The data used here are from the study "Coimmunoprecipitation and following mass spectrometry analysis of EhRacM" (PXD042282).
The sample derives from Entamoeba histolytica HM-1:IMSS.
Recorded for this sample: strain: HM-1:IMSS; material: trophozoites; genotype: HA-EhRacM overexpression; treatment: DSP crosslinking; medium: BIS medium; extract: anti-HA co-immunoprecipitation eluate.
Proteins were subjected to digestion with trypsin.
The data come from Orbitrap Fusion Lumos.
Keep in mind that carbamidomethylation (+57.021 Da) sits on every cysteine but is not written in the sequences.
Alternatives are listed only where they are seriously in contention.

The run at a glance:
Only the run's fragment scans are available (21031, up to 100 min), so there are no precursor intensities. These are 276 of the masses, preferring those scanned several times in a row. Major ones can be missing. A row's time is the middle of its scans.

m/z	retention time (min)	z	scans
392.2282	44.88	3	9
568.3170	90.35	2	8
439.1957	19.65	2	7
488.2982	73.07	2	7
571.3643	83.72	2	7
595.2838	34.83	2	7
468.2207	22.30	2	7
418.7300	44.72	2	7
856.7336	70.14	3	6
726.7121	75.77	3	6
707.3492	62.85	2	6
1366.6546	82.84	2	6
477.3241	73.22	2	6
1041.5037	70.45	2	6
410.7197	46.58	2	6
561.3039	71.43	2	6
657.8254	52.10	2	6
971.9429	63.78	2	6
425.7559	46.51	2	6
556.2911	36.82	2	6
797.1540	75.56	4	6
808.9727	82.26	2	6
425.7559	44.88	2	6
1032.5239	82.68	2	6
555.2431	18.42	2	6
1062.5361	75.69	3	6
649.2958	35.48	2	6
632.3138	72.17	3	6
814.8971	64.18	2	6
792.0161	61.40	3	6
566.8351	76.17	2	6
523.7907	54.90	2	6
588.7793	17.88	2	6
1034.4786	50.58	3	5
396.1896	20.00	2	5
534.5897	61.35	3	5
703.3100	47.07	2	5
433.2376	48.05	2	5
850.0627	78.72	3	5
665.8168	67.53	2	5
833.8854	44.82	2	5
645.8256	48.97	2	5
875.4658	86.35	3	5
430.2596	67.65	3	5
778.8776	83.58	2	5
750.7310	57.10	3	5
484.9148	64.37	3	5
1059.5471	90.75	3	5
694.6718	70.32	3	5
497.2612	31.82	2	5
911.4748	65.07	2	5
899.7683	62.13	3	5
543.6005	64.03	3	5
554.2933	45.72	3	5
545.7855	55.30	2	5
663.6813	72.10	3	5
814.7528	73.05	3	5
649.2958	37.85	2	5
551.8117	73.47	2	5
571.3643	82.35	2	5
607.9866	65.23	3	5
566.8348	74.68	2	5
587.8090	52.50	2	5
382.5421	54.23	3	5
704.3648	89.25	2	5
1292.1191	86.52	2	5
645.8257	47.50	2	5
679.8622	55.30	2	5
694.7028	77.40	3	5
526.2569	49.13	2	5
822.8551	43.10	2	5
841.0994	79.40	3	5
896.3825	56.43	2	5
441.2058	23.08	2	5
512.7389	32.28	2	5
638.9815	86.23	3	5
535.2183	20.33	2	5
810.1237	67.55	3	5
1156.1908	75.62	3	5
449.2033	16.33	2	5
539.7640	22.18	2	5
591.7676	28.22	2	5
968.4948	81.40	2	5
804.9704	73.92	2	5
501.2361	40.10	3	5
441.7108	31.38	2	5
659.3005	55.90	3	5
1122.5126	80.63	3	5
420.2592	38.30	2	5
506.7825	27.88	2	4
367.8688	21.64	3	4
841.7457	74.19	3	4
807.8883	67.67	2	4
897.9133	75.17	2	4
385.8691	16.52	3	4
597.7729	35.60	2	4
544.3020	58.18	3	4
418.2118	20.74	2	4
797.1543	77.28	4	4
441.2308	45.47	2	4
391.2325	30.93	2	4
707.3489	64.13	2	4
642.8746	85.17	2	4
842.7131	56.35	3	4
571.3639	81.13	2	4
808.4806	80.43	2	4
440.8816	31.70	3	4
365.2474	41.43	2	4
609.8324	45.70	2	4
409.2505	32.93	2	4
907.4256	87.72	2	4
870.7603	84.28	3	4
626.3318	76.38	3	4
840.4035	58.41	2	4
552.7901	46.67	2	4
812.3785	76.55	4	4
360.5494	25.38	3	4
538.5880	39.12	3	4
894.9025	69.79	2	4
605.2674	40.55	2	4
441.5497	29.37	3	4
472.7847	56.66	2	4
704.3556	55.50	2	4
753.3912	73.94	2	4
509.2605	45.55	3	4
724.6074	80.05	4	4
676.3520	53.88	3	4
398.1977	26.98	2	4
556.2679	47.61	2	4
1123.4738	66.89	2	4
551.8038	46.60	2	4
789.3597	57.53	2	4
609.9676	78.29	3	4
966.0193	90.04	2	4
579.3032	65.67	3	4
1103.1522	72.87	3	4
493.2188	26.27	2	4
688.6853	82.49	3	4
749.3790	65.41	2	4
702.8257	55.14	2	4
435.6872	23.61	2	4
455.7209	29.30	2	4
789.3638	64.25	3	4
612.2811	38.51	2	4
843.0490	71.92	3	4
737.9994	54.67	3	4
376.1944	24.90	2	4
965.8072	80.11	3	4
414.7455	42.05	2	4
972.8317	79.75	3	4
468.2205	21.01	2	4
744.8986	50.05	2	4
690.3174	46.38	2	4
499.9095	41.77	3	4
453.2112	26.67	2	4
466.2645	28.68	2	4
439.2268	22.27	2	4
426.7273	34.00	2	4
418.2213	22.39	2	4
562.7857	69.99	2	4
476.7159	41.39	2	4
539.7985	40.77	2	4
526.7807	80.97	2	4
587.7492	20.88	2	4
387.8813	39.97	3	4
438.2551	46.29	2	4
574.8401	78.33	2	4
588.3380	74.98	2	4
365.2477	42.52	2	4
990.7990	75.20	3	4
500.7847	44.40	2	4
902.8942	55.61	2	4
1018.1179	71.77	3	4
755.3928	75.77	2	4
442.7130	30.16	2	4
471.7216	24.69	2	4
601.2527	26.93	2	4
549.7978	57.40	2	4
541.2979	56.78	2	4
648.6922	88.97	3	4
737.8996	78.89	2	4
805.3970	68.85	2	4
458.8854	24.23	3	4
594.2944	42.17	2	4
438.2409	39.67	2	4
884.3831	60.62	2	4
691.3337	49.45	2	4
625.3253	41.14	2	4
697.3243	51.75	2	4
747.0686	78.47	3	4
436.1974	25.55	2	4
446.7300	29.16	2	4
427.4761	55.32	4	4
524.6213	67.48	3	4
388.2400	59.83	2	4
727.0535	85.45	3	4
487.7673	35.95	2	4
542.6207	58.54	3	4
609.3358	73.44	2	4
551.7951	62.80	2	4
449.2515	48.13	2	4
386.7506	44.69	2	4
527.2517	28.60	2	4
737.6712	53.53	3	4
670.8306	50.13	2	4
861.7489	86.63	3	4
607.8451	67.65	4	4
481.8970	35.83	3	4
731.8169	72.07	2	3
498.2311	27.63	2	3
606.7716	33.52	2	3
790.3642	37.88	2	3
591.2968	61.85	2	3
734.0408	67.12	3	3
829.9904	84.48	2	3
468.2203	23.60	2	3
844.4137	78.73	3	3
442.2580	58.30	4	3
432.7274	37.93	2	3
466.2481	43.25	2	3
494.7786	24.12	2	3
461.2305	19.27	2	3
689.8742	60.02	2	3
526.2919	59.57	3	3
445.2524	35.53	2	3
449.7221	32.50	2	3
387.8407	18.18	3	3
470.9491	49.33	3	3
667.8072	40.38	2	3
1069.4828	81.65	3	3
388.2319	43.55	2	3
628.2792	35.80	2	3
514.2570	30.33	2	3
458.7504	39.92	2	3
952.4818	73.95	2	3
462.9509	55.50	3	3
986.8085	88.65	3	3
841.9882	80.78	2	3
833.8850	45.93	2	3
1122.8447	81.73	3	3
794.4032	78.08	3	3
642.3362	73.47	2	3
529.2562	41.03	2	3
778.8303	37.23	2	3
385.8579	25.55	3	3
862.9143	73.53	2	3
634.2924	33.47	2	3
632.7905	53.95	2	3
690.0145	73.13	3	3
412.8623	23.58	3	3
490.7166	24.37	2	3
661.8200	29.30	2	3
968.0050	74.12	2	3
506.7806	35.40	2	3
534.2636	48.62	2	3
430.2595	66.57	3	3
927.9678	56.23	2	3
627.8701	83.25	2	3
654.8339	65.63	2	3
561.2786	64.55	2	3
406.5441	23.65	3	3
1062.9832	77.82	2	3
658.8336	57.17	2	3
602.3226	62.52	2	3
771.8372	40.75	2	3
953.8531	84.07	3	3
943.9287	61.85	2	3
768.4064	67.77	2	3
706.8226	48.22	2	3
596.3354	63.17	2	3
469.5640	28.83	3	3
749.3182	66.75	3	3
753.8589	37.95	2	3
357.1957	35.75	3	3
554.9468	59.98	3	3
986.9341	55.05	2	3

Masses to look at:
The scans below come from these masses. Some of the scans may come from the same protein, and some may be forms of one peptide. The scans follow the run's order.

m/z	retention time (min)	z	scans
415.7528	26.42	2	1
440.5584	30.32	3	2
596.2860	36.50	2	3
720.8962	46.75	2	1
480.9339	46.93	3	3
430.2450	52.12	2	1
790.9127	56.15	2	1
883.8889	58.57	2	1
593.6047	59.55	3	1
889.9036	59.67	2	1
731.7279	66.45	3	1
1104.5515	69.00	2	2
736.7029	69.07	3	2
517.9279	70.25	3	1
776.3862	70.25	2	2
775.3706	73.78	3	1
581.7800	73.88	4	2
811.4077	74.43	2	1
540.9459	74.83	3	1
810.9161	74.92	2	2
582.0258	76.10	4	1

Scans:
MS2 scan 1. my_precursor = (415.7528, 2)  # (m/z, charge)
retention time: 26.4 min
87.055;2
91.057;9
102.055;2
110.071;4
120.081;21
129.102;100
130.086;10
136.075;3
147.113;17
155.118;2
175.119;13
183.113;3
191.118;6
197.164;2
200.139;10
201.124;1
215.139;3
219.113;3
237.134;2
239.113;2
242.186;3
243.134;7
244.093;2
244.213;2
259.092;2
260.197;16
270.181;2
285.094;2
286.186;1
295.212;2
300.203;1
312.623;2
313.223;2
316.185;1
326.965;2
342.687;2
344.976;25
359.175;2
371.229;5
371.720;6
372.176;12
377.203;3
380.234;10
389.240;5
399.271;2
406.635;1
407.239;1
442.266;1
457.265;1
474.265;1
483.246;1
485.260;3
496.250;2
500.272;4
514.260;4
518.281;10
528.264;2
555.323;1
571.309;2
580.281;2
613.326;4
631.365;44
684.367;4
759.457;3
Fragment annotation:
147.113	y1 +K
260.197	y2 +L
389.240	y3 +E
518.281	y4 +E
631.365	y5 +L
316.185	y5²⁺
759.457	y6 +K
380.234	y6²⁺
200.139	b2 +AK
313.223	b3 +L
442.266	b4 +E
571.309	b5 +E
129.102	y1-H2O
130.086	y1-NH3
242.186	y2-H2O
371.229	y3-H2O
500.272	y4-H2O
371.720	y6-NH3²⁺
183.113	b2-NH3
295.212	b3-H2O
407.239	precursor-NH3²⁺
372.176	int. LEE
485.260	int. LEEL
102.055	imm(E)
Shortlist: {"AKLEELK": "very likely, 95%"}
From: Calponin homology domain protein, putative (EHI_199000, C4LWU6)

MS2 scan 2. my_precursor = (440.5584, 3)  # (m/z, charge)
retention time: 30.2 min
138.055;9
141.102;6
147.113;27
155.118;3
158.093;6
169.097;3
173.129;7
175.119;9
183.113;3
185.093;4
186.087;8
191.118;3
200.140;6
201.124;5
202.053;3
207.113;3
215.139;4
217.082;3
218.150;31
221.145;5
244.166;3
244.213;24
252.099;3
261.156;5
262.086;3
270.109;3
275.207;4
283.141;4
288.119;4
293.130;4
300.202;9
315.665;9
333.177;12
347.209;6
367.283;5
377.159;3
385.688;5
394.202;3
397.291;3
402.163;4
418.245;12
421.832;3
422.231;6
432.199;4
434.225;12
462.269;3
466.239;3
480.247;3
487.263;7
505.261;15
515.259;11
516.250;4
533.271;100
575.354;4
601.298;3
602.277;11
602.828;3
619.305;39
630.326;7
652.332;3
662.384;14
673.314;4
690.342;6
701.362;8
Fragment annotation:
147.113	y1 +K
218.150	y2 +A
333.177	y3 +D
434.225	y4 +T
505.261	y5 +A
619.305	y6 +N
690.342	y7 +A
394.202	y8²⁺ +P
200.140	b2 +KA
347.209	b3 +F
418.245	b4 +A
533.271	b5 +D
630.326	b6 +P
315.665	b6²⁺
701.362	b7 +A
201.124	y2-NH3
601.298	y6-H2O
602.277	y6-NH3
673.314	y7-NH3
385.688	y8-NH3²⁺
183.113	b2-NH3
515.259	b5-H2O
516.250	b5-NH3
141.102	int. PA-CO
158.093	int. AN-CO
169.097	int. PA
186.087	int. AN
217.082	int. TD
270.109	int. ATD-H2O
283.141	int. PAN
288.119	int. ATD
402.163	int. NATD
Shortlist: {"KAFADPANATDAK": "near certain, 99%"}
From: Calponin homology domain protein, putative (EHI_199000, C4LWU6)

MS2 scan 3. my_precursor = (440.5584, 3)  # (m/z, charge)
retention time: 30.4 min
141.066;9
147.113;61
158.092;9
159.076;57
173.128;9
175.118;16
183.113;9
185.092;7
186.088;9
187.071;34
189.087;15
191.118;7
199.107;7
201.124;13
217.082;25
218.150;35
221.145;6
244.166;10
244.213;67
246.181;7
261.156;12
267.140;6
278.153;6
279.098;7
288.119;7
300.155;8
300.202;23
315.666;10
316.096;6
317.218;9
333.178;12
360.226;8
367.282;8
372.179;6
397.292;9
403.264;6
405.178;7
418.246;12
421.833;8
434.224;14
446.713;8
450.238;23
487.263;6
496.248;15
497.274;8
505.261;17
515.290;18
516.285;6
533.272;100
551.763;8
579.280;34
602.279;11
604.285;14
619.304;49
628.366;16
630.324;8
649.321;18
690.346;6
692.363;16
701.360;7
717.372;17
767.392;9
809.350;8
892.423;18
Same precursor as scan 2 and at about the same time. The peaks in common include scan 2's b7, y1, y2, y3, y4, y5, y6 and y7.
Fragment annotation:
147.113	y1 +K
218.150	y2 +A
333.178	y3 +D
434.224	y4 +T
505.261	y5 +A
619.304	y6 +N
690.346	y7 +A
418.246	b4
533.272	b5 +D
267.140	b5²⁺
630.324	b6 +P
315.666	b6²⁺
701.360	b7 +A
551.763	b11²⁺
201.124	y2-NH3
602.279	y6-NH3
183.113	b2-NH3
288.119	int. ATD
405.178	int. AFAD
Shortlist: {"KAFADPANATDAK": "near certain, 99%"}
From: Calponin homology domain protein, putative (EHI_199000, C4LWU6)
Another precursor seems to contribute: DALEGM[Oxidation]VK [z=2] - b2 187.071, y2 246.181, b3 300.155, y4 450.238, y5 579.280, y6 692.363

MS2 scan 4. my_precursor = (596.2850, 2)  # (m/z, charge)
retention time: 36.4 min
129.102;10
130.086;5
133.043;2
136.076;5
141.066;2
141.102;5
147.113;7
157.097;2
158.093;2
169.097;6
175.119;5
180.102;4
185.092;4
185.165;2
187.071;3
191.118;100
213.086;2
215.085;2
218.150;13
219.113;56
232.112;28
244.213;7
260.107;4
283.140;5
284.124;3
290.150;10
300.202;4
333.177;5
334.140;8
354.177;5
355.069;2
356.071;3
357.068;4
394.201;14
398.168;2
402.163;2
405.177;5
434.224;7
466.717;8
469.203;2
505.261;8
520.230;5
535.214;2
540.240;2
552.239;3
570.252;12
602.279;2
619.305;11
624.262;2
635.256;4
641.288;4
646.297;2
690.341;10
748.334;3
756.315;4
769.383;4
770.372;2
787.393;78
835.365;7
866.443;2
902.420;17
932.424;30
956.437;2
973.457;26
Against scan 2, this peptide measures about 128.10 Da lighter. Shared peaks include scan 2's y1, y2, y3, y4, y5, y6, y7 and y8²⁺. Shifted by that mass: scan 2's b3 to 219.113 (b2 here), b4 to 290.150 (b3 here), b5 to 405.177 (b4 here).
Fragment annotation:
147.113	y1 +K
218.150	y2 +A
333.177	y3 +D
434.224	y4 +T
505.261	y5 +A
619.305	y6 +N
690.341	y7 +A
787.393	y8 +P
394.201	y8²⁺
902.420	y9 +D
973.457	y10 +A
219.113	b2 +AF
290.150	b3 +A
405.177	b4 +D
129.102	y1-H2O
130.086	y1-NH3
602.279	y6-NH3
769.383	y8-H2O
770.372	y8-NH3
956.437	y10-NH3
191.118	a2
141.102	int. PA-CO
169.097	int. PA
185.092	int. DP-CO
187.071	int. AD
213.086	int. DP
283.140	int. PAN
284.124	int. ADP
334.140	int. FAD
354.177	int. PANA
398.168	int. DPAN
402.163	int. NATD
570.252	int. PANATD
Shortlist: {"AFADPANATDAK": "near certain, 99%"}
From: Calponin homology domain protein, putative (EHI_199000, C4LWU6)

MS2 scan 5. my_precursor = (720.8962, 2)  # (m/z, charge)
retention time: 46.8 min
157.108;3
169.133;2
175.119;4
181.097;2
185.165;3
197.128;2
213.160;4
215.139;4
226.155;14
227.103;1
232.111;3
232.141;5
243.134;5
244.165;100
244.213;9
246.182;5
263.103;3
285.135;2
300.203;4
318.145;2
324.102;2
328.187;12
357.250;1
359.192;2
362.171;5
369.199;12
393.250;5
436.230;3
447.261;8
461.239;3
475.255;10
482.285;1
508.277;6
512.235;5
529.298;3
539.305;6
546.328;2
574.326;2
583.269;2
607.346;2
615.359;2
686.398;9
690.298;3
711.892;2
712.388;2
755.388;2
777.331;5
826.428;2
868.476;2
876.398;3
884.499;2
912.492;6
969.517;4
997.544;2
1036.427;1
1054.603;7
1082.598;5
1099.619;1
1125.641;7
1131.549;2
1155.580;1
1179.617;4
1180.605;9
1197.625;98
Fragment annotation:
244.165	y2 +PK
359.192	y3 +D
529.298	y5 +GL
755.388	y7 +PE
826.428	y8 +A
615.359	b5
686.398	b6 +A
912.492	b8 +PE
969.517	b9 +G
1082.598	b10 +L
1197.625	b11 +D
226.155	y2-H2O
1179.617	b11-H2O
1180.605	b11-NH3
884.499	a8
1054.603	a10
711.892	precursor-H2O²⁺
712.388	precursor-NH3²⁺
169.133	int. PV-CO
197.128	int. PV
227.103	int. PE
512.235	int. PEGLD
Shortlist: {"RPVYVAPEGLDPK": "near certain, 99%"}
From: Calponin homology domain protein, putative (EHI_199000, C4LWU6)

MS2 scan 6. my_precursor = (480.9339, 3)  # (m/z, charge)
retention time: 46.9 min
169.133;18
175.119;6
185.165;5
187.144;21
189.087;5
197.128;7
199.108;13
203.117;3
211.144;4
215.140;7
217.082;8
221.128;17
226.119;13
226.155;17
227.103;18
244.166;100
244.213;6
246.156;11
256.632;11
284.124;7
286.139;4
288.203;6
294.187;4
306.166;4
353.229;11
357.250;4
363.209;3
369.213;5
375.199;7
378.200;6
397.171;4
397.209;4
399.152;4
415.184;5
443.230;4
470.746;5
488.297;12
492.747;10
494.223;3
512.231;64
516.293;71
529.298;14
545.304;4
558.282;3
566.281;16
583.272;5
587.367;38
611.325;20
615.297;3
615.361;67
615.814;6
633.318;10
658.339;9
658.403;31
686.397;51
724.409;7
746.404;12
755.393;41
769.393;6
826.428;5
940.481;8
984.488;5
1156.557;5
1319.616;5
Same neutral mass as scan 5, at another charge and at about the same time. The peaks in common include that scan's b5, b6, y2, y5, y7 and y8.
Fragment annotation:
244.166	y2 +PK
529.298	y5 +GLD
658.339	y6 +E
755.393	y7 +P
378.200	y7²⁺
826.428	y8 +A
353.229	b3 +RPV
516.293	b4 +Y
615.361	b5 +V
686.397	b6 +A
226.155	y2-H2O
488.297	a4
587.367	a5
658.403	a6
169.133	int. PV-CO
197.128	int. PV
199.108	int. PE-CO
227.103	int. PE
284.124	int. PEG
286.139	int. GLD
397.209	int. VAPE
415.184	int. EGLD
512.231	int. PEGLD
Shortlist: {"RPVYVAPEGLDPK": "near certain, 98%"}
From: Calponin homology domain protein, putative (EHI_199000, C4LWU6)

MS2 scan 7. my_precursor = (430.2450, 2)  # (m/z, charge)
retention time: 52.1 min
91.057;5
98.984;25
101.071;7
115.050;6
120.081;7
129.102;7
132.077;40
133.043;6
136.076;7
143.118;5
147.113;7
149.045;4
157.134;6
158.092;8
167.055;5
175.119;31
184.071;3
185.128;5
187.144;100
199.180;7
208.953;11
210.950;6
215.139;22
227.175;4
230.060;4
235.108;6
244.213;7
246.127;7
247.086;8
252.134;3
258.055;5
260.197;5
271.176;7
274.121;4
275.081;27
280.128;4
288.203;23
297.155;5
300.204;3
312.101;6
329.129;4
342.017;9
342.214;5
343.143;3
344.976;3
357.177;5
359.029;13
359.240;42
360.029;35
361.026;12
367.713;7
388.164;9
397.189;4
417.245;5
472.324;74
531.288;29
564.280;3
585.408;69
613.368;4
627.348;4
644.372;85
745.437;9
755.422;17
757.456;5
Fragment annotation:
175.119	y1 +R
288.203	y2 +L
359.240	y3 +A
472.324	y4 +I
585.408	y5 +L
745.437	y6 +C
275.081	b2 +NC
388.164	b3 +L
158.092	y1-NH3
271.176	y2-NH3
342.214	y3-NH3
258.055	b2-NH3
247.086	a2
133.043	imm(C(cam))
Shortlist: {"NCLIALR": "near certain, 99%"}
From: Calponin homology domain protein, putative (EHI_199000, C4LWU6)
Another precursor seems to contribute: TLLNEIR [z=2] - b2 215.139, y3 417.245, y4 531.288, y5 644.372, y6 757.456

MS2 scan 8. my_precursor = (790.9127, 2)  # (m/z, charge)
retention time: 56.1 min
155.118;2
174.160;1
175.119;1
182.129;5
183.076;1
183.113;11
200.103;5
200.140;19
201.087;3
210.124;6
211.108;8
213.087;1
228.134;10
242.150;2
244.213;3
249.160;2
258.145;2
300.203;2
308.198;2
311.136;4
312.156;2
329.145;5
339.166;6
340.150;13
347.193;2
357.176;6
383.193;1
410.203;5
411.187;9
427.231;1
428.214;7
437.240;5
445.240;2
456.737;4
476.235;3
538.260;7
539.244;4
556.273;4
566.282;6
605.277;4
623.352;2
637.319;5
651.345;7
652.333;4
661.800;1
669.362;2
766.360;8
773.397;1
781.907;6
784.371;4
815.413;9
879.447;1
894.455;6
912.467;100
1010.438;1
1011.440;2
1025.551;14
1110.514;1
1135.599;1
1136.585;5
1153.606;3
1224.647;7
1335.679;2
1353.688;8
Fragment annotation:
347.193	y3 +AEK
476.235	y4 +E
605.277	y5 +E
815.413	y7 +PI
912.467	y8 +P
456.737	y8²⁺
1025.551	y9 +L
1153.606	y10 +Q
1224.647	y11 +A
1353.688	y12 +E
228.134	b2 +QV
357.176	b3 +E
428.214	b4 +A
556.273	b5 +Q
669.362	b6 +L
258.145	y2-H2O
894.455	y8-H2O
1135.599	y10-H2O
1136.585	y10-NH3
1335.679	y12-H2O
210.124	b2-H2O
211.108	b2-NH3
339.166	b3-H2O
340.150	b3-NH3
410.203	b4-H2O
411.187	b4-NH3
538.260	b5-H2O
539.244	b5-NH3
651.345	b6-H2O
652.333	b6-NH3
200.140	a2
781.907	precursor-H2O²⁺
183.076	int. EA-H2O
200.103	int. AQ
201.087	int. EA
242.150	int. QL
308.198	int. LPP
311.136	int. EAQ-H2O
329.145	int. EAQ
437.240	int. PPIE
566.282	int. PPIEE
637.319	int. PPIEEA
Shortlist: {"QVEAQLPPIEEAEK": "near certain, 99%"}
From: Calponin homology domain protein, putative (EHI_199000, C4LWU6)

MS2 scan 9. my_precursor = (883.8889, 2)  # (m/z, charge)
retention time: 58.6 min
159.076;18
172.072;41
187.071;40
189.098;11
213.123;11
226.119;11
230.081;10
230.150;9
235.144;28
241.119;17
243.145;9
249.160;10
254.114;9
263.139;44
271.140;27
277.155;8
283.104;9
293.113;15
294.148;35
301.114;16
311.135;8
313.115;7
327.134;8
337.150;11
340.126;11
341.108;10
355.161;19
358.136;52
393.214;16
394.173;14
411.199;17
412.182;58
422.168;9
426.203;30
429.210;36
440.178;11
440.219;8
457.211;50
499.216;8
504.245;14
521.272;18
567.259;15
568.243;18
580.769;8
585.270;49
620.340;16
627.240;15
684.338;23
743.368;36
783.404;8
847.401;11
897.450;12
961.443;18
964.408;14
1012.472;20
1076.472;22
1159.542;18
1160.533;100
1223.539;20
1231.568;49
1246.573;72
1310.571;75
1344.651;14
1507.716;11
Fragment annotation:
294.148	y2 +M[Oxidation]K
585.270	y4 +QY
684.338	y5 +V
847.401	y6 +Y
961.443	y7 +N
1076.472	y8 +D
1223.539	y9 +F
187.071	b2 +GE
301.114	b3 +N
358.136	b4 +G
1310.571	b12
230.150	y2-CH4SO
393.214	y3-CH4SO
521.272	y4-CH4SO
567.259	y4-H2O
568.243	y4-NH3
620.340	y5-CH4SO
783.404	y6-CH4SO
897.450	y7-CH4SO
1012.472	y8-CH4SO
1159.542	y9-CH4SO
1246.573	y10-CH4SO
283.104	b3-H2O
340.126	b4-H2O
341.108	b4-NH3
440.178	b5-NH3
159.076	a2
271.140	int. NGV
Shortlist: {"GENGVSFDNYVQYM[Oxidation]K": "near certain, 99%"}
From: Calponin homology domain protein, putative (EHI_199000, C4LWU6)

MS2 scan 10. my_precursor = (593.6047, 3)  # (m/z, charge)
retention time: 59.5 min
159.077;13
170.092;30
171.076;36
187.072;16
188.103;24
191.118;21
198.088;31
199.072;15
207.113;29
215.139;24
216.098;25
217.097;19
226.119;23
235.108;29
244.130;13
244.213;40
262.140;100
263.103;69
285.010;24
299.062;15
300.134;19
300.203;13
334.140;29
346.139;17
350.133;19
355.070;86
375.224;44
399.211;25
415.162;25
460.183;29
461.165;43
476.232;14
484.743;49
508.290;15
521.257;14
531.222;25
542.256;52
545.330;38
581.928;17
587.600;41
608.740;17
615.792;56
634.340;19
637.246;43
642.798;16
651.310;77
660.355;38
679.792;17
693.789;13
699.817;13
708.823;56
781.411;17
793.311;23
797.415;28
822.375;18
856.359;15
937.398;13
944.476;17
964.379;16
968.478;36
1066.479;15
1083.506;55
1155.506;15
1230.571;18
Fragment annotation:
262.140	y2 +DK
375.224	y3 +L
545.330	y5 +GI
660.355	y6 +D
797.415	y7 +H
399.211	y7²⁺
968.478	y9 +GN
484.743	y9²⁺
1083.506	y10 +D
542.256	y10²⁺
1230.571	y11 +F
615.792	y11²⁺
651.310	y12²⁺ +A
708.823	y13²⁺ +D
216.098	b2 +QS
244.130	y2-H2O
476.232	y9-NH3²⁺
1066.479	y10-NH3
642.798	y12-NH3²⁺
699.817	y13-H2O²⁺
198.088	b2-H2O
199.072	b2-NH3
346.139	b3-NH3
460.183	b4-H2O
461.165	b4-NH3
531.222	b5-H2O
793.311	b7-H2O
964.379	b9-H2O
608.740	b11-H2O²⁺
637.246	b12-H2O²⁺
693.789	b13-H2O²⁺
188.103	a2
587.600	precursor-H2O³⁺
159.077	int. DA-CO
187.072	int. DA
207.113	int. SF-CO
217.097	int. SF-H2O
235.108	int. SF
263.103	int. FD
334.140	int. FDA
350.133	int. SFD
Shortlist: {"QSFDAFDGNHDGILDK": "near certain, 99%"}
From: Calponin homology domain protein, putative (EHI_199000, C4LWU6)
Another precursor seems to contribute: EIYFITGESK [z=2] - y5 521.257, y6 634.340, y7 781.411, y8 944.476

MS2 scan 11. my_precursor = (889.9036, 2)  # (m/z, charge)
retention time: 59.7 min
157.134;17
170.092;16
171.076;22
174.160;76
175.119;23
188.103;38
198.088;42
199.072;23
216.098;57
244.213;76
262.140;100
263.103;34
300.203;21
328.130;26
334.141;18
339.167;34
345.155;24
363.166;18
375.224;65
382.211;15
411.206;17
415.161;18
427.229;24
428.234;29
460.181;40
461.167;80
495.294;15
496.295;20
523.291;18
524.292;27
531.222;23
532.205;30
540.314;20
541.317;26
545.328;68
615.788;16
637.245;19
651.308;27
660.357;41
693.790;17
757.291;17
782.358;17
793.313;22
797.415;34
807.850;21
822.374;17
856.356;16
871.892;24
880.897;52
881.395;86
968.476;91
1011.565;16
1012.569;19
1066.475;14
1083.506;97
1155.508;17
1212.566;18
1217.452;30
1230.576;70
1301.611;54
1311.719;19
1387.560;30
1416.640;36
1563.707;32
The same neutral mass as scan 10, at another charge and at about the same time. The peaks in common include that scan's y5, y6, y7, y9, y10, y11, y11²⁺ and y12²⁺.
Fragment annotation:
262.140	y2 +DK
375.224	y3 +L
545.328	y5 +GI
660.357	y6 +D
797.415	y7 +H
968.476	y9 +GN
1083.506	y10 +D
1230.576	y11 +F
615.788	y11²⁺
1301.611	y12 +A
651.308	y12²⁺
1416.640	y13 +D
1563.707	y14 +F
782.358	y14²⁺
216.098	b2 +QS
363.166	b3 +F
1066.475	y10-NH3
1212.566	y11-H2O
198.088	b2-H2O
199.072	b2-NH3
345.155	b3-H2O
460.181	b4-H2O
461.167	b4-NH3
531.222	b5-H2O
532.205	b5-NH3
793.313	b7-H2O
1217.452	b11-NH3
637.245	b12-H2O²⁺
1387.560	b13-NH3
693.790	b13-H2O²⁺
807.850	b15-H2O²⁺
188.103	a2
880.897	precursor-H2O²⁺
881.395	precursor-NH3²⁺
263.103	int. FD
334.141	int. FDA
Shortlist: {"QSFDAFDGNHDGILDK": "near certain, 99%"}
From: Calponin homology domain protein, putative (EHI_199000, C4LWU6)

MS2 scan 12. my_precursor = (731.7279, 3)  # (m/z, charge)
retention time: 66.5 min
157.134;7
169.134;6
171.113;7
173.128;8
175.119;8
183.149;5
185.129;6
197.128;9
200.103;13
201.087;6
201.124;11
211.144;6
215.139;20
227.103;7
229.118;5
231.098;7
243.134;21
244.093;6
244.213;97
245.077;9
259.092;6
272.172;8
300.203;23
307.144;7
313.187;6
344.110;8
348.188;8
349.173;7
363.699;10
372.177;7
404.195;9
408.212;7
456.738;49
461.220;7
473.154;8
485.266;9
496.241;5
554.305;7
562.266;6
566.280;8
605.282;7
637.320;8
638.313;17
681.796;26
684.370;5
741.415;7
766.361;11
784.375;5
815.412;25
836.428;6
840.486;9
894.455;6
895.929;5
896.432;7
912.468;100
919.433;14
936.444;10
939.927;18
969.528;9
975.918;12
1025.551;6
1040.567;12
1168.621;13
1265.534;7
Against scan 8, this peptide measures about 612.35 Da heavier. Shared peaks include that scan's y5, y7, y8, y8²⁺ and y9. Moved by the same mass: that scan's b2 to 840.486 (b7 here), b3 to 969.528 (b8 here), b4 to 1040.567 (b9 here), b5 to 1168.621 (b10 here).
Fragment annotation:
605.282	y5
815.412	y7 +PI
408.212	y7²⁺
912.468	y8 +P
456.738	y8²⁺
1025.551	y9 +L
243.134	b2 +LE
372.177	b3 +E
485.266	b4 +L
741.415	b6 +KQ
840.486	b7 +V
969.528	b8 +E
1040.567	b9 +A
1168.621	b10 +Q
894.455	y8-H2O
215.139	a2
313.187	int. AQL
566.280	int. PPIEE
637.320	int. PPIEEA
Shortlist: {"LEELKQVEAQLPPIEEAEK": "near certain, 99%"}
From: Calponin homology domain protein, putative (EHI_199000, C4LWU6)

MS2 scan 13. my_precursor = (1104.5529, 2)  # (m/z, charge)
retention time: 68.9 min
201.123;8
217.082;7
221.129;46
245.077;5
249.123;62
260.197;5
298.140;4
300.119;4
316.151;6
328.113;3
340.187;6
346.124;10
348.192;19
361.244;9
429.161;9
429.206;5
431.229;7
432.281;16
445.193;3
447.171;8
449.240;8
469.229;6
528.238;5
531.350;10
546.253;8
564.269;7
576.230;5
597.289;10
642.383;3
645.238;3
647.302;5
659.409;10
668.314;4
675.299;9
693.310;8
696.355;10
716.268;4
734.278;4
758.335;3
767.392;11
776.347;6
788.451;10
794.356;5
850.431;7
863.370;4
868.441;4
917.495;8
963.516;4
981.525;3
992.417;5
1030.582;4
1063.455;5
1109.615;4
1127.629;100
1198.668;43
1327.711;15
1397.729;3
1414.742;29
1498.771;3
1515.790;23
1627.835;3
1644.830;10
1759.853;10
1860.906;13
Fragment annotation:
260.197	y2 +LK
361.244	y3 +T
432.281	y4 +A
531.350	y5 +V
659.409	y6 +Q
788.451	y7 +E
917.495	y8 +E
1030.582	y9 +L
1127.629	y10 +P
1198.668	y11 +A
1327.711	y12 +E
1414.742	y13 +S
1515.790	y14 +T
1644.830	y15 +E
1759.853	y16 +D
1860.906	y17 +T
249.123	b2 +TF
348.192	b3 +V
449.240	b4 +T
564.269	b5 +D
693.310	b6 +E
794.356	b7 +T
642.383	y6-NH3
1109.615	y10-H2O
1498.771	y14-NH3
431.229	b4-H2O
546.253	b5-H2O
675.299	b6-H2O
776.347	b7-H2O
863.370	b8-H2O
992.417	b9-H2O
1063.455	b10-H2O
221.129	a2
201.123	int. VT
217.082	int. TD
245.077	int. DE
298.140	int. EAP
316.151	int. VTD
328.113	int. TDE-H2O
340.187	int. PLE
346.124	int. TDE
445.193	int. VTDE
447.171	int. TDET
469.229	int. PLEE
597.289	int. PLEEQ
696.355	int. PLEEQV
Shortlist: {"TFVTDETSEAPLEEQVATLK": "near certain, 99%"}
From: Calponin homology domain protein, putative (EHI_199000, C4LWU6)

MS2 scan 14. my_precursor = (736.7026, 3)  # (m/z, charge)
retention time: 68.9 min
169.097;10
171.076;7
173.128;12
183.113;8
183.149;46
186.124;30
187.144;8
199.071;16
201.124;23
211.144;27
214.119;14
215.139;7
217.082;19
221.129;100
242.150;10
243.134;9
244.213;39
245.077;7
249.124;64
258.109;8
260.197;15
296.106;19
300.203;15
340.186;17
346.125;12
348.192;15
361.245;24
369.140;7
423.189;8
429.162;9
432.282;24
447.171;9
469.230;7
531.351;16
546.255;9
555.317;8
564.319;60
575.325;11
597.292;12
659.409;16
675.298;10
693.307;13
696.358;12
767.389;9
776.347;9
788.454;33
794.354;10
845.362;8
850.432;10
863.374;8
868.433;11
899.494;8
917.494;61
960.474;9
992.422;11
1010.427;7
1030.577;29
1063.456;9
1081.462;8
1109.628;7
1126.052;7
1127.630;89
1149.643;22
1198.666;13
The same neutral mass as scan 13, in a different charge state and at about the same time. Shared peaks include scan 13's y4, y5, y6, y7, y8, y9, y10 and y11.
Fragment annotation:
260.197	y2 +LK
361.245	y3 +T
432.282	y4 +A
531.351	y5 +V
659.409	y6 +Q
788.454	y7 +E
917.494	y8 +E
1030.577	y9 +L
1127.630	y10 +P
564.319	y10²⁺
1198.666	y11 +A
249.124	b2 +TF
348.192	b3 +V
693.307	b6 +TDE
794.354	b7 +T
1010.427	b9 +SE
1081.462	b10 +A
1109.628	y10-H2O
555.317	y10-H2O²⁺
546.255	b5-H2O
675.298	b6-H2O
776.347	b7-H2O
863.374	b8-H2O
992.422	b9-H2O
1063.456	b10-H2O
221.129	a2
169.097	int. AP
173.128	int. VT-CO
183.113	int. VT-H2O
183.149	int. PL-CO
187.144	int. TL-CO
199.071	int. TD-H2O
201.124	int. VT
211.144	int. PL
215.139	int. TL
217.082	int. TD
243.134	int. LE
245.077	int. DE
258.109	int. EQ
340.186	int. PLE
346.125	int. TDE
447.171	int. TDET
469.230	int. PLEE
696.358	int. PLEEQV
Shortlist: {"TFVTDETSEAPLEEQVATLK": "near certain, 99%"}
From: Calponin homology domain protein, putative (EHI_199000, C4LWU6)

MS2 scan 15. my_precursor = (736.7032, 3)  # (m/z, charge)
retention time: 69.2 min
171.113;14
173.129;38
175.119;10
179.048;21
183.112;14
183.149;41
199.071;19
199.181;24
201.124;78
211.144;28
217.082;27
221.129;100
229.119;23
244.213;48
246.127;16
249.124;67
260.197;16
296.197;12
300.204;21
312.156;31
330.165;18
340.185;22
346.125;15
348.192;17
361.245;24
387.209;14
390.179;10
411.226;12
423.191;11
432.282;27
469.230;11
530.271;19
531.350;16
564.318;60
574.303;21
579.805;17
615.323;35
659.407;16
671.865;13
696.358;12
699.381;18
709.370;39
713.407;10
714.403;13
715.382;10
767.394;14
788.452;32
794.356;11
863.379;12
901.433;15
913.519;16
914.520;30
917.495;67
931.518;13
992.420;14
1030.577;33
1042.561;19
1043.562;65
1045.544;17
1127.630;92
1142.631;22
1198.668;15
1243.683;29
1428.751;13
The same precursor as scan 14 and at about the same time. The peaks in common include scan 14's y5, y6, y7, y8, y9, y10, y10²⁺ and y11.
Fragment annotation:
260.197	y2 +LK
361.245	y3 +T
432.282	y4 +A
531.350	y5 +V
659.407	y6 +Q
788.452	y7 +E
917.495	y8 +E
1030.577	y9 +L
1127.630	y10 +P
564.318	y10²⁺
1198.668	y11 +A
249.124	b2 +TF
348.192	b3 +V
794.356	b7
863.379	b8-H2O
992.420	b9-H2O
221.129	a2
340.185	int. PLE
346.125	int. TDE
411.226	int. EAPL
469.230	int. PLEE
696.358	int. PLEEQV
Shortlist: {"TFVTDETSEAPLEEQVATLK": "near certain, 99%"}
From: Calponin homology domain protein, putative (EHI_199000, C4LWU6)

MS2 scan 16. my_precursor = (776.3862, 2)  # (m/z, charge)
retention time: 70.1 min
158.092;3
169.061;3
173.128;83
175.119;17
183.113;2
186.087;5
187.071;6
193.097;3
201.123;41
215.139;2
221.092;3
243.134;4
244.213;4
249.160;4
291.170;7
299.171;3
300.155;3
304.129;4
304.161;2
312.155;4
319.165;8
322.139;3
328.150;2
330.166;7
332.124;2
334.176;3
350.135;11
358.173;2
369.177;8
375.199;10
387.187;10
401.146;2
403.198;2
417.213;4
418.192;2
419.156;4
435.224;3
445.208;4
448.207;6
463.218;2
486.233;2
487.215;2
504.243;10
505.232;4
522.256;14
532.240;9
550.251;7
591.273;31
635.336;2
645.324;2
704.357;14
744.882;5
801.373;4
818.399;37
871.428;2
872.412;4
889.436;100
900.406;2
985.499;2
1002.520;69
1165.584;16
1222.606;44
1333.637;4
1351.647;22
Fragment annotation:
175.119	y1 +R
304.161	y2 +E
375.199	y3 +A
504.243	y4 +E
591.273	y5 +S
704.357	y6 +I
818.399	y7 +N
889.436	y8 +A
1002.520	y9 +I
1165.584	y10 +Y
1222.606	y11 +G
1351.647	y12 +E
201.123	b2 +SL
330.166	b3 +E
387.187	b4 +G
550.251	b5 +Y
158.092	y1-NH3
358.173	y3-NH3
486.233	y4-H2O
487.215	y4-NH3
801.373	y7-NH3
871.428	y8-H2O
872.412	y8-NH3
985.499	y9-NH3
1333.637	y12-H2O
183.113	b2-H2O
312.155	b3-H2O
369.177	b4-H2O
532.240	b5-H2O
645.324	b6-H2O
173.128	a2
522.256	a5
169.061	int. EG-H2O
186.087	int. AN
187.071	int. EG
193.097	int. GY-CO
215.139	int. LE-CO
221.092	int. GY
243.134	int. LE
299.171	int. IAN
300.155	int. LEG
332.124	int. EGY-H2O
334.176	int. GYI
350.135	int. EGY
463.218	int. LEGY
Shortlist: {"SLEGYIANISEAER": "near certain, 99%"}
From: Calponin homology domain protein, putative (EHI_199000, C4LWU6)

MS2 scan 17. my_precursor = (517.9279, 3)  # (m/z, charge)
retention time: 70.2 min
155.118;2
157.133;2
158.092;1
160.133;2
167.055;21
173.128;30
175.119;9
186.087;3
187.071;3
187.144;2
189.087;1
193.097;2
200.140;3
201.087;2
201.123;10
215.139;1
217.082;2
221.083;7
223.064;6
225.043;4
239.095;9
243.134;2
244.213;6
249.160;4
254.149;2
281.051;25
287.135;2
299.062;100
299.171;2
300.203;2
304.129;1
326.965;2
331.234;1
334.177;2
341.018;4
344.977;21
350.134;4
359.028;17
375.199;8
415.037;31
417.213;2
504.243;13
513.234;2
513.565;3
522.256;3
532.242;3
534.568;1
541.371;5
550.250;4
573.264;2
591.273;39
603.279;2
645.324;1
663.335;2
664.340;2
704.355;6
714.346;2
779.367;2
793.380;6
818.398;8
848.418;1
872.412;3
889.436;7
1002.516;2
Same neutral mass as scan 16, in a different charge state and at about the same time. Shared peaks include that scan's y1, y3, y4, y5, y6, y7, y8 and y9.
Fragment annotation:
175.119	y1 +R
375.199	y3 +AE
504.243	y4 +E
591.273	y5 +S
704.355	y6 +I
818.398	y7 +N
889.436	y8 +A
1002.516	y9 +I
201.123	b2 +SL
550.250	b5 +EGY
663.335	b6 +I
848.418	b8 +AN
158.092	y1-NH3
287.135	y2-NH3
573.264	y5-H2O
872.412	y8-NH3
532.242	b5-H2O
645.324	b6-H2O
173.128	a2
522.256	a5
299.171	int. IAN
334.177	int. GYI
350.134	int. EGY
Shortlist: {"SLEGYIANISEAER": "near certain, 99%"}
From: Calponin homology domain protein, putative (EHI_199000, C4LWU6)

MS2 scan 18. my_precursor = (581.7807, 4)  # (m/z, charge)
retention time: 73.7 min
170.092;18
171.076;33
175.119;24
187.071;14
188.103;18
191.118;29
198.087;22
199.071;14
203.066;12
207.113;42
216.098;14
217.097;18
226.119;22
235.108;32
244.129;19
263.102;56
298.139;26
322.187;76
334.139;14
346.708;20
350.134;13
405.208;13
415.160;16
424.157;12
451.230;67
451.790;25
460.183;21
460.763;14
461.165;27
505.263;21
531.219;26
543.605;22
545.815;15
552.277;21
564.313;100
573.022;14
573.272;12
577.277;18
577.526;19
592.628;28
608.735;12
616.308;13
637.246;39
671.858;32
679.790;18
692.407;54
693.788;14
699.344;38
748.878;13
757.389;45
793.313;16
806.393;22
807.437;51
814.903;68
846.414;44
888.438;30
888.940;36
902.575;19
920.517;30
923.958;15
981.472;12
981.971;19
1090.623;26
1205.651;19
Relative to scan 11, this peptide measures about 545.30 Da heavier. The peaks in common include scan 11's b2. Moved by the same mass, divided by the ion's charge: scan 11's y2 to 807.437 (y6 here), y3 to 920.517 (y7 here), y5 to 1090.623 (y9 here), y6 to 1205.651 (y10 here), y11²⁺ to 888.438 (y15²⁺ here).
Fragment annotation:
175.119	y1 +R
322.187	y2 +F
451.230	y3 +E
226.119	y3²⁺
564.313	y4 +L
692.407	y5 +K
346.708	y5²⁺
807.437	y6 +D
920.517	y7 +L
460.763	y7²⁺
1090.623	y9 +GI
545.815	y9²⁺
1205.651	y10 +D
671.858	y11²⁺ +H
757.389	y13²⁺ +GN
505.263	y13³⁺
814.903	y14²⁺ +D
543.605	y14³⁺
888.438	y15²⁺ +F
592.628	y15³⁺
923.958	y16²⁺ +A
616.308	y16³⁺
981.472	y17²⁺ +D
216.098	b2 +QS
748.878	y13-NH3²⁺
806.393	y14-NH3²⁺
198.087	b2-H2O
199.071	b2-NH3
460.183	b4-H2O
461.165	b4-NH3
531.219	b5-H2O
793.313	b7-H2O
608.735	b11-H2O²⁺
637.246	b12-H2O²⁺
693.788	b13-H2O²⁺
188.103	a2
577.277	precursor-H2O⁴⁺
577.526	precursor-NH3⁴⁺
187.071	int. DA
207.113	int. SF-CO
217.097	int. SF-H2O
235.108	int. SF
244.129	int. DK
263.102	int. FD
334.139	int. FDA
350.134	int. SFD
424.157	int. DGNH
888.940	y15²⁺+i
981.971	y17²⁺+i
Shortlist: {"QSFDAFDGNHDGILDKLEFR": "near certain, 99%"}
From: Calponin homology domain protein, putative (EHI_199000, C4LWU6)
Another precursor seems to contribute: DSIFFFGSNK [z=2] - b2 203.066, y4 405.208, y5 552.277, y6 699.344, y7 846.414

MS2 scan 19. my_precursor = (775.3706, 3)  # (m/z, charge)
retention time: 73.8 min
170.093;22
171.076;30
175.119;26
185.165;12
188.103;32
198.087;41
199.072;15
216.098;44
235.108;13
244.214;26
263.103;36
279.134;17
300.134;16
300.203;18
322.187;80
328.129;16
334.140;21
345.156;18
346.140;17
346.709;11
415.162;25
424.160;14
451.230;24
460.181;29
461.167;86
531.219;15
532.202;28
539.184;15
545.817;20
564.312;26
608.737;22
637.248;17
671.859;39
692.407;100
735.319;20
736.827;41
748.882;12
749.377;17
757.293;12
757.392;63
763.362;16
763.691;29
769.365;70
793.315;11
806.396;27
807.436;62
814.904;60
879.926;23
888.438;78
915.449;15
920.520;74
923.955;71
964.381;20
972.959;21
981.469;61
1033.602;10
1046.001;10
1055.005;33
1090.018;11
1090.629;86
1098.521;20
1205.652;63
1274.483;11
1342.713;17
Same neutral mass as scan 18, in a different charge state and at about the same time. Recurring here: scan 18's y9²⁺, y10, y11²⁺, y13²⁺, y14²⁺, y15²⁺, y16²⁺ and y17²⁺.
Fragment annotation:
175.119	y1 +R
322.187	y2 +F
451.230	y3 +E
564.312	y4 +L
692.407	y5 +K
346.709	y5²⁺
807.436	y6 +D
920.520	y7 +L
1033.602	y8 +I
1090.629	y9 +G
545.817	y9²⁺
1205.652	y10 +D
1342.713	y11 +H
671.859	y11²⁺
757.392	y13²⁺ +GN
814.904	y14²⁺ +D
888.438	y15²⁺ +F
923.955	y16²⁺ +A
981.469	y17²⁺ +D
1055.005	y18²⁺ +F
1098.521	y19²⁺ +S
216.098	b2 +QS
748.882	y13-NH3²⁺
806.396	y14-NH3²⁺
879.926	y15-NH3²⁺
915.449	y16-NH3²⁺
972.959	y17-NH3²⁺
1046.001	y18-H2O²⁺
1090.018	y19-NH3²⁺
198.087	b2-H2O
199.072	b2-NH3
345.156	b3-H2O
346.140	b3-NH3
460.181	b4-H2O
461.167	b4-NH3
531.219	b5-H2O
532.202	b5-NH3
793.315	b7-H2O
964.381	b9-H2O
608.737	b11-H2O²⁺
637.248	b12-H2O²⁺
188.103	a2
769.365	precursor-H2O³⁺
235.108	int. SF
263.103	int. FD
334.140	int. FDA
424.160	int. DGNH
749.377	y13-NH3²⁺+i
Shortlist: {"QSFDAFDGNHDGILDKLEFR": "near certain, 99%"}
From: Calponin homology domain protein, putative (EHI_199000, C4LWU6)

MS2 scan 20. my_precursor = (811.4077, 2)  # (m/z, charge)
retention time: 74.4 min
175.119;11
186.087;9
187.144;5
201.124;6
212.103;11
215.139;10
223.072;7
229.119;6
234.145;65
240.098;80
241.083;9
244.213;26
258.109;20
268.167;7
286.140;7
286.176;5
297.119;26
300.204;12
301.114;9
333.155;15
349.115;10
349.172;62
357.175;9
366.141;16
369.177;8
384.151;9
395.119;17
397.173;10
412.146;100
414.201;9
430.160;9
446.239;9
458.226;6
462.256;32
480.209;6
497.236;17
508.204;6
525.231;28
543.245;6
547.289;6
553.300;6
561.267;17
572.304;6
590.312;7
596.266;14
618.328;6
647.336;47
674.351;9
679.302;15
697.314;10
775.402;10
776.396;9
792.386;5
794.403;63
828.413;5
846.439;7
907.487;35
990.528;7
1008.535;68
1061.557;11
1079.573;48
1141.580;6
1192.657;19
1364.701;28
Fragment annotation:
234.145	y2 +SK
349.172	y3 +N[Deamidated]
462.256	y4 +I
590.312	y5 +Q
647.336	y6 +G
794.403	y7 +F
907.487	y8 +L
1008.535	y9 +T
1079.573	y10 +A
1192.657	y11 +L
1364.701	y13 +GD
258.109	b2 +EQ
430.160	b4 +GD
543.245	b5 +L
828.413	b8 +ATL
572.304	y5-H2O
776.396	y7-H2O
990.528	y9-H2O
1061.557	y10-H2O
240.098	b2-H2O
241.083	b2-NH3
297.119	b3-H2O
412.146	b4-H2O
525.231	b5-H2O
596.266	b6-H2O
697.314	b7-H2O
186.087	int. QG
187.144	int. TL-CO
201.124	int. DL-CO
215.139	int. TL
229.119	int. DL
268.167	int. LAT-H2O
286.140	int. GDL
286.176	int. LAT
301.114	int. QGD
333.155	int. FGQ
357.175	int. QIN[Deamidated]
414.201	int. QGDL
446.239	int. LFGQ
Shortlist: {"EQGDLATLFGQIN[Deamidated]SK": "near certain, 99%"}
From: Calponin homology domain protein, putative (EHI_199000, C4LWU6)

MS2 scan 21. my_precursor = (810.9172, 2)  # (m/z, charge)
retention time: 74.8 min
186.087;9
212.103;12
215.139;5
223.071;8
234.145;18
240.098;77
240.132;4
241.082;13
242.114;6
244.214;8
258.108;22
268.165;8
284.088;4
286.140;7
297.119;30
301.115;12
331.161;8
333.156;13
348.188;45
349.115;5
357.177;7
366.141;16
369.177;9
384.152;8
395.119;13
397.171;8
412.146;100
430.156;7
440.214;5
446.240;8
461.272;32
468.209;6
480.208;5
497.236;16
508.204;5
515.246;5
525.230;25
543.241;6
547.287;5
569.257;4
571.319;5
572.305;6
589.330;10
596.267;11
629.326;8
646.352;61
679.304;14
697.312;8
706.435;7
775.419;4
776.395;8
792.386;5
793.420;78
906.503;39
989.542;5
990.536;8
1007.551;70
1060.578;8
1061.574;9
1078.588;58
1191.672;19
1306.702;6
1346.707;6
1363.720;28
Relative to scan 20, the neutral mass is about 0.98 Da lighter. Shared peaks include scan 20's b2, b4, b5 and y2. Shifted by that mass: scan 20's y3 to 348.188, y4 to 461.272, y5 to 589.330, y6 to 646.352, y7 to 793.420.
Fragment annotation:
234.145	y2 +SK
348.188	y3 +N
461.272	y4 +I
589.330	y5 +Q
646.352	y6 +G
793.420	y7 +F
906.503	y8 +L
1007.551	y9 +T
1078.588	y10 +A
1191.672	y11 +L
1306.702	y12 +D
1363.720	y13 +G
258.108	b2 +EQ
430.156	b4 +GD
543.241	b5 +L
331.161	y3-NH3
571.319	y5-H2O
572.305	y5-NH3
629.326	y6-NH3
776.395	y7-NH3
989.542	y9-H2O
1060.578	y10-H2O
240.098	b2-H2O
241.082	b2-NH3
297.119	b3-H2O
412.146	b4-H2O
525.230	b5-H2O
596.267	b6-H2O
697.312	b7-H2O
515.246	a5
186.087	int. QG
215.139	int. TL
286.140	int. GDL
301.115	int. QGD
333.156	int. FGQ
357.177	int. GDLA
446.240	int. LFGQ
1061.574	y10-H2O+i
Shortlist: {"EQGDLATLFGQINSK": "near certain, 99%"}
From: Calponin homology domain protein, putative (EHI_199000, C4LWU6)

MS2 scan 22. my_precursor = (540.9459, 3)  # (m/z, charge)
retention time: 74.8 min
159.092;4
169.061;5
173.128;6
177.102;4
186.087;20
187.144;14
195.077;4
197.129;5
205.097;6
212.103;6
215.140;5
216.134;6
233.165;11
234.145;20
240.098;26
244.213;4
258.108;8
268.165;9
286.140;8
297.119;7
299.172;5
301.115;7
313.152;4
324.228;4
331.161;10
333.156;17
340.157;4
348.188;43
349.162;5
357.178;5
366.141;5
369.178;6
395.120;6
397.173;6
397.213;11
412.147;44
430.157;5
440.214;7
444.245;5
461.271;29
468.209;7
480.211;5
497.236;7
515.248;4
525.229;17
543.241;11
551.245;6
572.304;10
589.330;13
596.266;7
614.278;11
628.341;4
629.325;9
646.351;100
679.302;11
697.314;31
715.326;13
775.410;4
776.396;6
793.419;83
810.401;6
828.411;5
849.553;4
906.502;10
The same neutral mass as scan 21, in a different charge state and at about the same time. Shared peaks include scan 21's b5, y2, y3, y4, y5, y6, y7 and y8.
Fragment annotation:
234.145	y2 +SK
348.188	y3 +N
461.271	y4 +I
589.330	y5 +Q
646.351	y6 +G
793.419	y7 +F
397.213	y7²⁺
906.502	y8 +L
258.108	b2 +EQ
430.157	b4 +GD
543.241	b5 +L
614.278	b6 +A
715.326	b7 +T
828.411	b8 +L
216.134	y2-H2O
331.161	y3-NH3
444.245	y4-NH3
572.304	y5-NH3
628.341	y6-H2O
629.325	y6-NH3
775.410	y7-H2O
776.396	y7-NH3
240.098	b2-H2O
297.119	b3-H2O
412.147	b4-H2O
525.229	b5-H2O
596.266	b6-H2O
697.314	b7-H2O
810.401	b8-H2O
515.248	a5
177.102	int. FG-CO
186.087	int. QG
187.144	int. TL-CO
197.129	int. TL-H2O
205.097	int. FG
215.140	int. TL
286.140	int. GDL
299.172	int. GQI
301.115	int. QGD
333.156	int. FGQ
357.178	int. GDLA
Shortlist: {"EQGDLATLFGQINSK": "near certain, 99%"}
From: Calponin homology domain protein, putative (EHI_199000, C4LWU6)

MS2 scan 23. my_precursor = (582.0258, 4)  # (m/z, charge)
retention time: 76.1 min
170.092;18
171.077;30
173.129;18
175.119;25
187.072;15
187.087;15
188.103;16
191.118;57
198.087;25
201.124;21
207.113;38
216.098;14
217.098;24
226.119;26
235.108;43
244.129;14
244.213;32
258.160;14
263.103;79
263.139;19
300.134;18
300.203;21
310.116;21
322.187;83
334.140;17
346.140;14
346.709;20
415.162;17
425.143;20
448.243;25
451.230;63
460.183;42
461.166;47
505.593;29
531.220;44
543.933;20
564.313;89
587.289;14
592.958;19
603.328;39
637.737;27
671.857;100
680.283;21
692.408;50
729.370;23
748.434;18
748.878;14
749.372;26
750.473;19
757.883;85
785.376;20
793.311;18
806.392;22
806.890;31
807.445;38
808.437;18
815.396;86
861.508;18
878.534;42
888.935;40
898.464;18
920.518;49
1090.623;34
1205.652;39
Against scan 18, the neutral mass is about 0.98 Da heavier. Recurring here: that scan's y3²⁺, y4, y5, y5²⁺, y7, y9, y10 and y11²⁺. Moved by the same mass, divided by the ion's charge: scan 18's y13²⁺ to 757.883, y13³⁺ to 505.593, y14²⁺ to 815.396, y14³⁺ to 543.933, y15²⁺ to 888.935.
Fragment annotation:
175.119	y1 +R
322.187	y2 +F
451.230	y3 +E
226.119	y3²⁺
564.313	y4 +L
692.408	y5 +K
346.709	y5²⁺
920.518	y7 +LD
1090.623	y9 +GI
1205.652	y10 +D
603.328	y10²⁺
671.857	y11²⁺ +H
448.243	y11³⁺
729.370	y12²⁺ +N[Deamidated]
757.883	y13²⁺ +G
505.593	y13³⁺
815.396	y14²⁺ +D
543.933	y14³⁺
888.935	y15²⁺ +F
592.958	y15³⁺
216.098	b2 +QS
748.878	y13-H2O²⁺
749.372	y13-NH3²⁺
806.392	y14-H2O²⁺
806.890	y14-NH3²⁺
198.087	b2-H2O
346.140	b3-NH3
460.183	b4-H2O
461.166	b4-NH3
531.220	b5-H2O
793.311	b7-H2O
637.737	b12-H2O²⁺
188.103	a2
187.072	int. DA
207.113	int. SF-CO
217.098	int. SF-H2O
235.108	int. SF
244.129	int. DK
263.103	int. FD
310.116	int. GN[Deamidated]H
334.140	int. FDA
425.143	int. DGN[Deamidated]H
Shortlist: {"QSFDAFDGN[Deamidated]HDGILDKLEFR": "near certain, 98%"}
From: Calponin homology domain protein, putative (EHI_199000, C4LWU6)

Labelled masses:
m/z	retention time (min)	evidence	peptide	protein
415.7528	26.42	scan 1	AKLEELK	Calponin homology domain protein, putative (C4LWU6)
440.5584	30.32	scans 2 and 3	KAFADPANATDAK	Calponin homology domain protein, putative (C4LWU6)
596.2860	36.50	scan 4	AFADPANATDAK	Calponin homology domain protein, putative (C4LWU6)
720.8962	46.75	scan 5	RPVYVAPEGLDPK	Calponin homology domain protein, putative (C4LWU6)
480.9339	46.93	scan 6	RPVYVAPEGLDPK	Calponin homology domain protein, putative (C4LWU6)
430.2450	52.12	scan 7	NCLIALR	Calponin homology domain protein, putative (C4LWU6)
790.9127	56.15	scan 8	QVEAQLPPIEEAEK	Calponin homology domain protein, putative (C4LWU6)
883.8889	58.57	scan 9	GENGVSFDNYVQYM[Oxidation]K	Calponin homology domain protein, putative (C4LWU6)
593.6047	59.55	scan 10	QSFDAFDGNHDGILDK	Calponin homology domain protein, putative (C4LWU6)
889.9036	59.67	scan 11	QSFDAFDGNHDGILDK	Calponin homology domain protein, putative (C4LWU6)
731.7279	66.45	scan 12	LEELKQVEAQLPPIEEAEK	Calponin homology domain protein, putative (C4LWU6)
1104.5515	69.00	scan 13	TFVTDETSEAPLEEQVATLK	Calponin homology domain protein, putative (C4LWU6)
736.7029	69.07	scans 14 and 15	TFVTDETSEAPLEEQVATLK	Calponin homology domain protein, putative (C4LWU6)
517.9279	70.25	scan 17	SLEGYIANISEAER	Calponin homology domain protein, putative (C4LWU6)
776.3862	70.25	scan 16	SLEGYIANISEAER	Calponin homology domain protein, putative (C4LWU6)
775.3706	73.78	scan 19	QSFDAFDGNHDGILDKLEFR	Calponin homology domain protein, putative (C4LWU6)
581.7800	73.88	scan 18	QSFDAFDGNHDGILDKLEFR	Calponin homology domain protein, putative (C4LWU6)
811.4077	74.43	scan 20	EQGDLATLFGQIN[Deamidated]SK	Calponin homology domain protein, putative (C4LWU6)
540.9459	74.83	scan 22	EQGDLATLFGQINSK	Calponin homology domain protein, putative (C4LWU6)
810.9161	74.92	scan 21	EQGDLATLFGQINSK	Calponin homology domain protein, putative (C4LWU6)
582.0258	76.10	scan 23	QSFDAFDGN[Deamidated]HDGILDKLEFR	Calponin homology domain protein, putative (C4LWU6)

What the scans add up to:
- Scans 1, 2, 3, 4, 5, 6, 7, 8, 9, 10, 11, 12, 13, 14, 15, 16, 17, 18, 19, 20, 21, 22 and 23: 13 peptides of Calponin homology domain protein, putative (EHI_199000, C4LWU6). These scans cover residues 309-323, 329-355, 367-386, 392-432, 491-510 and 541-555 of its 619 residues.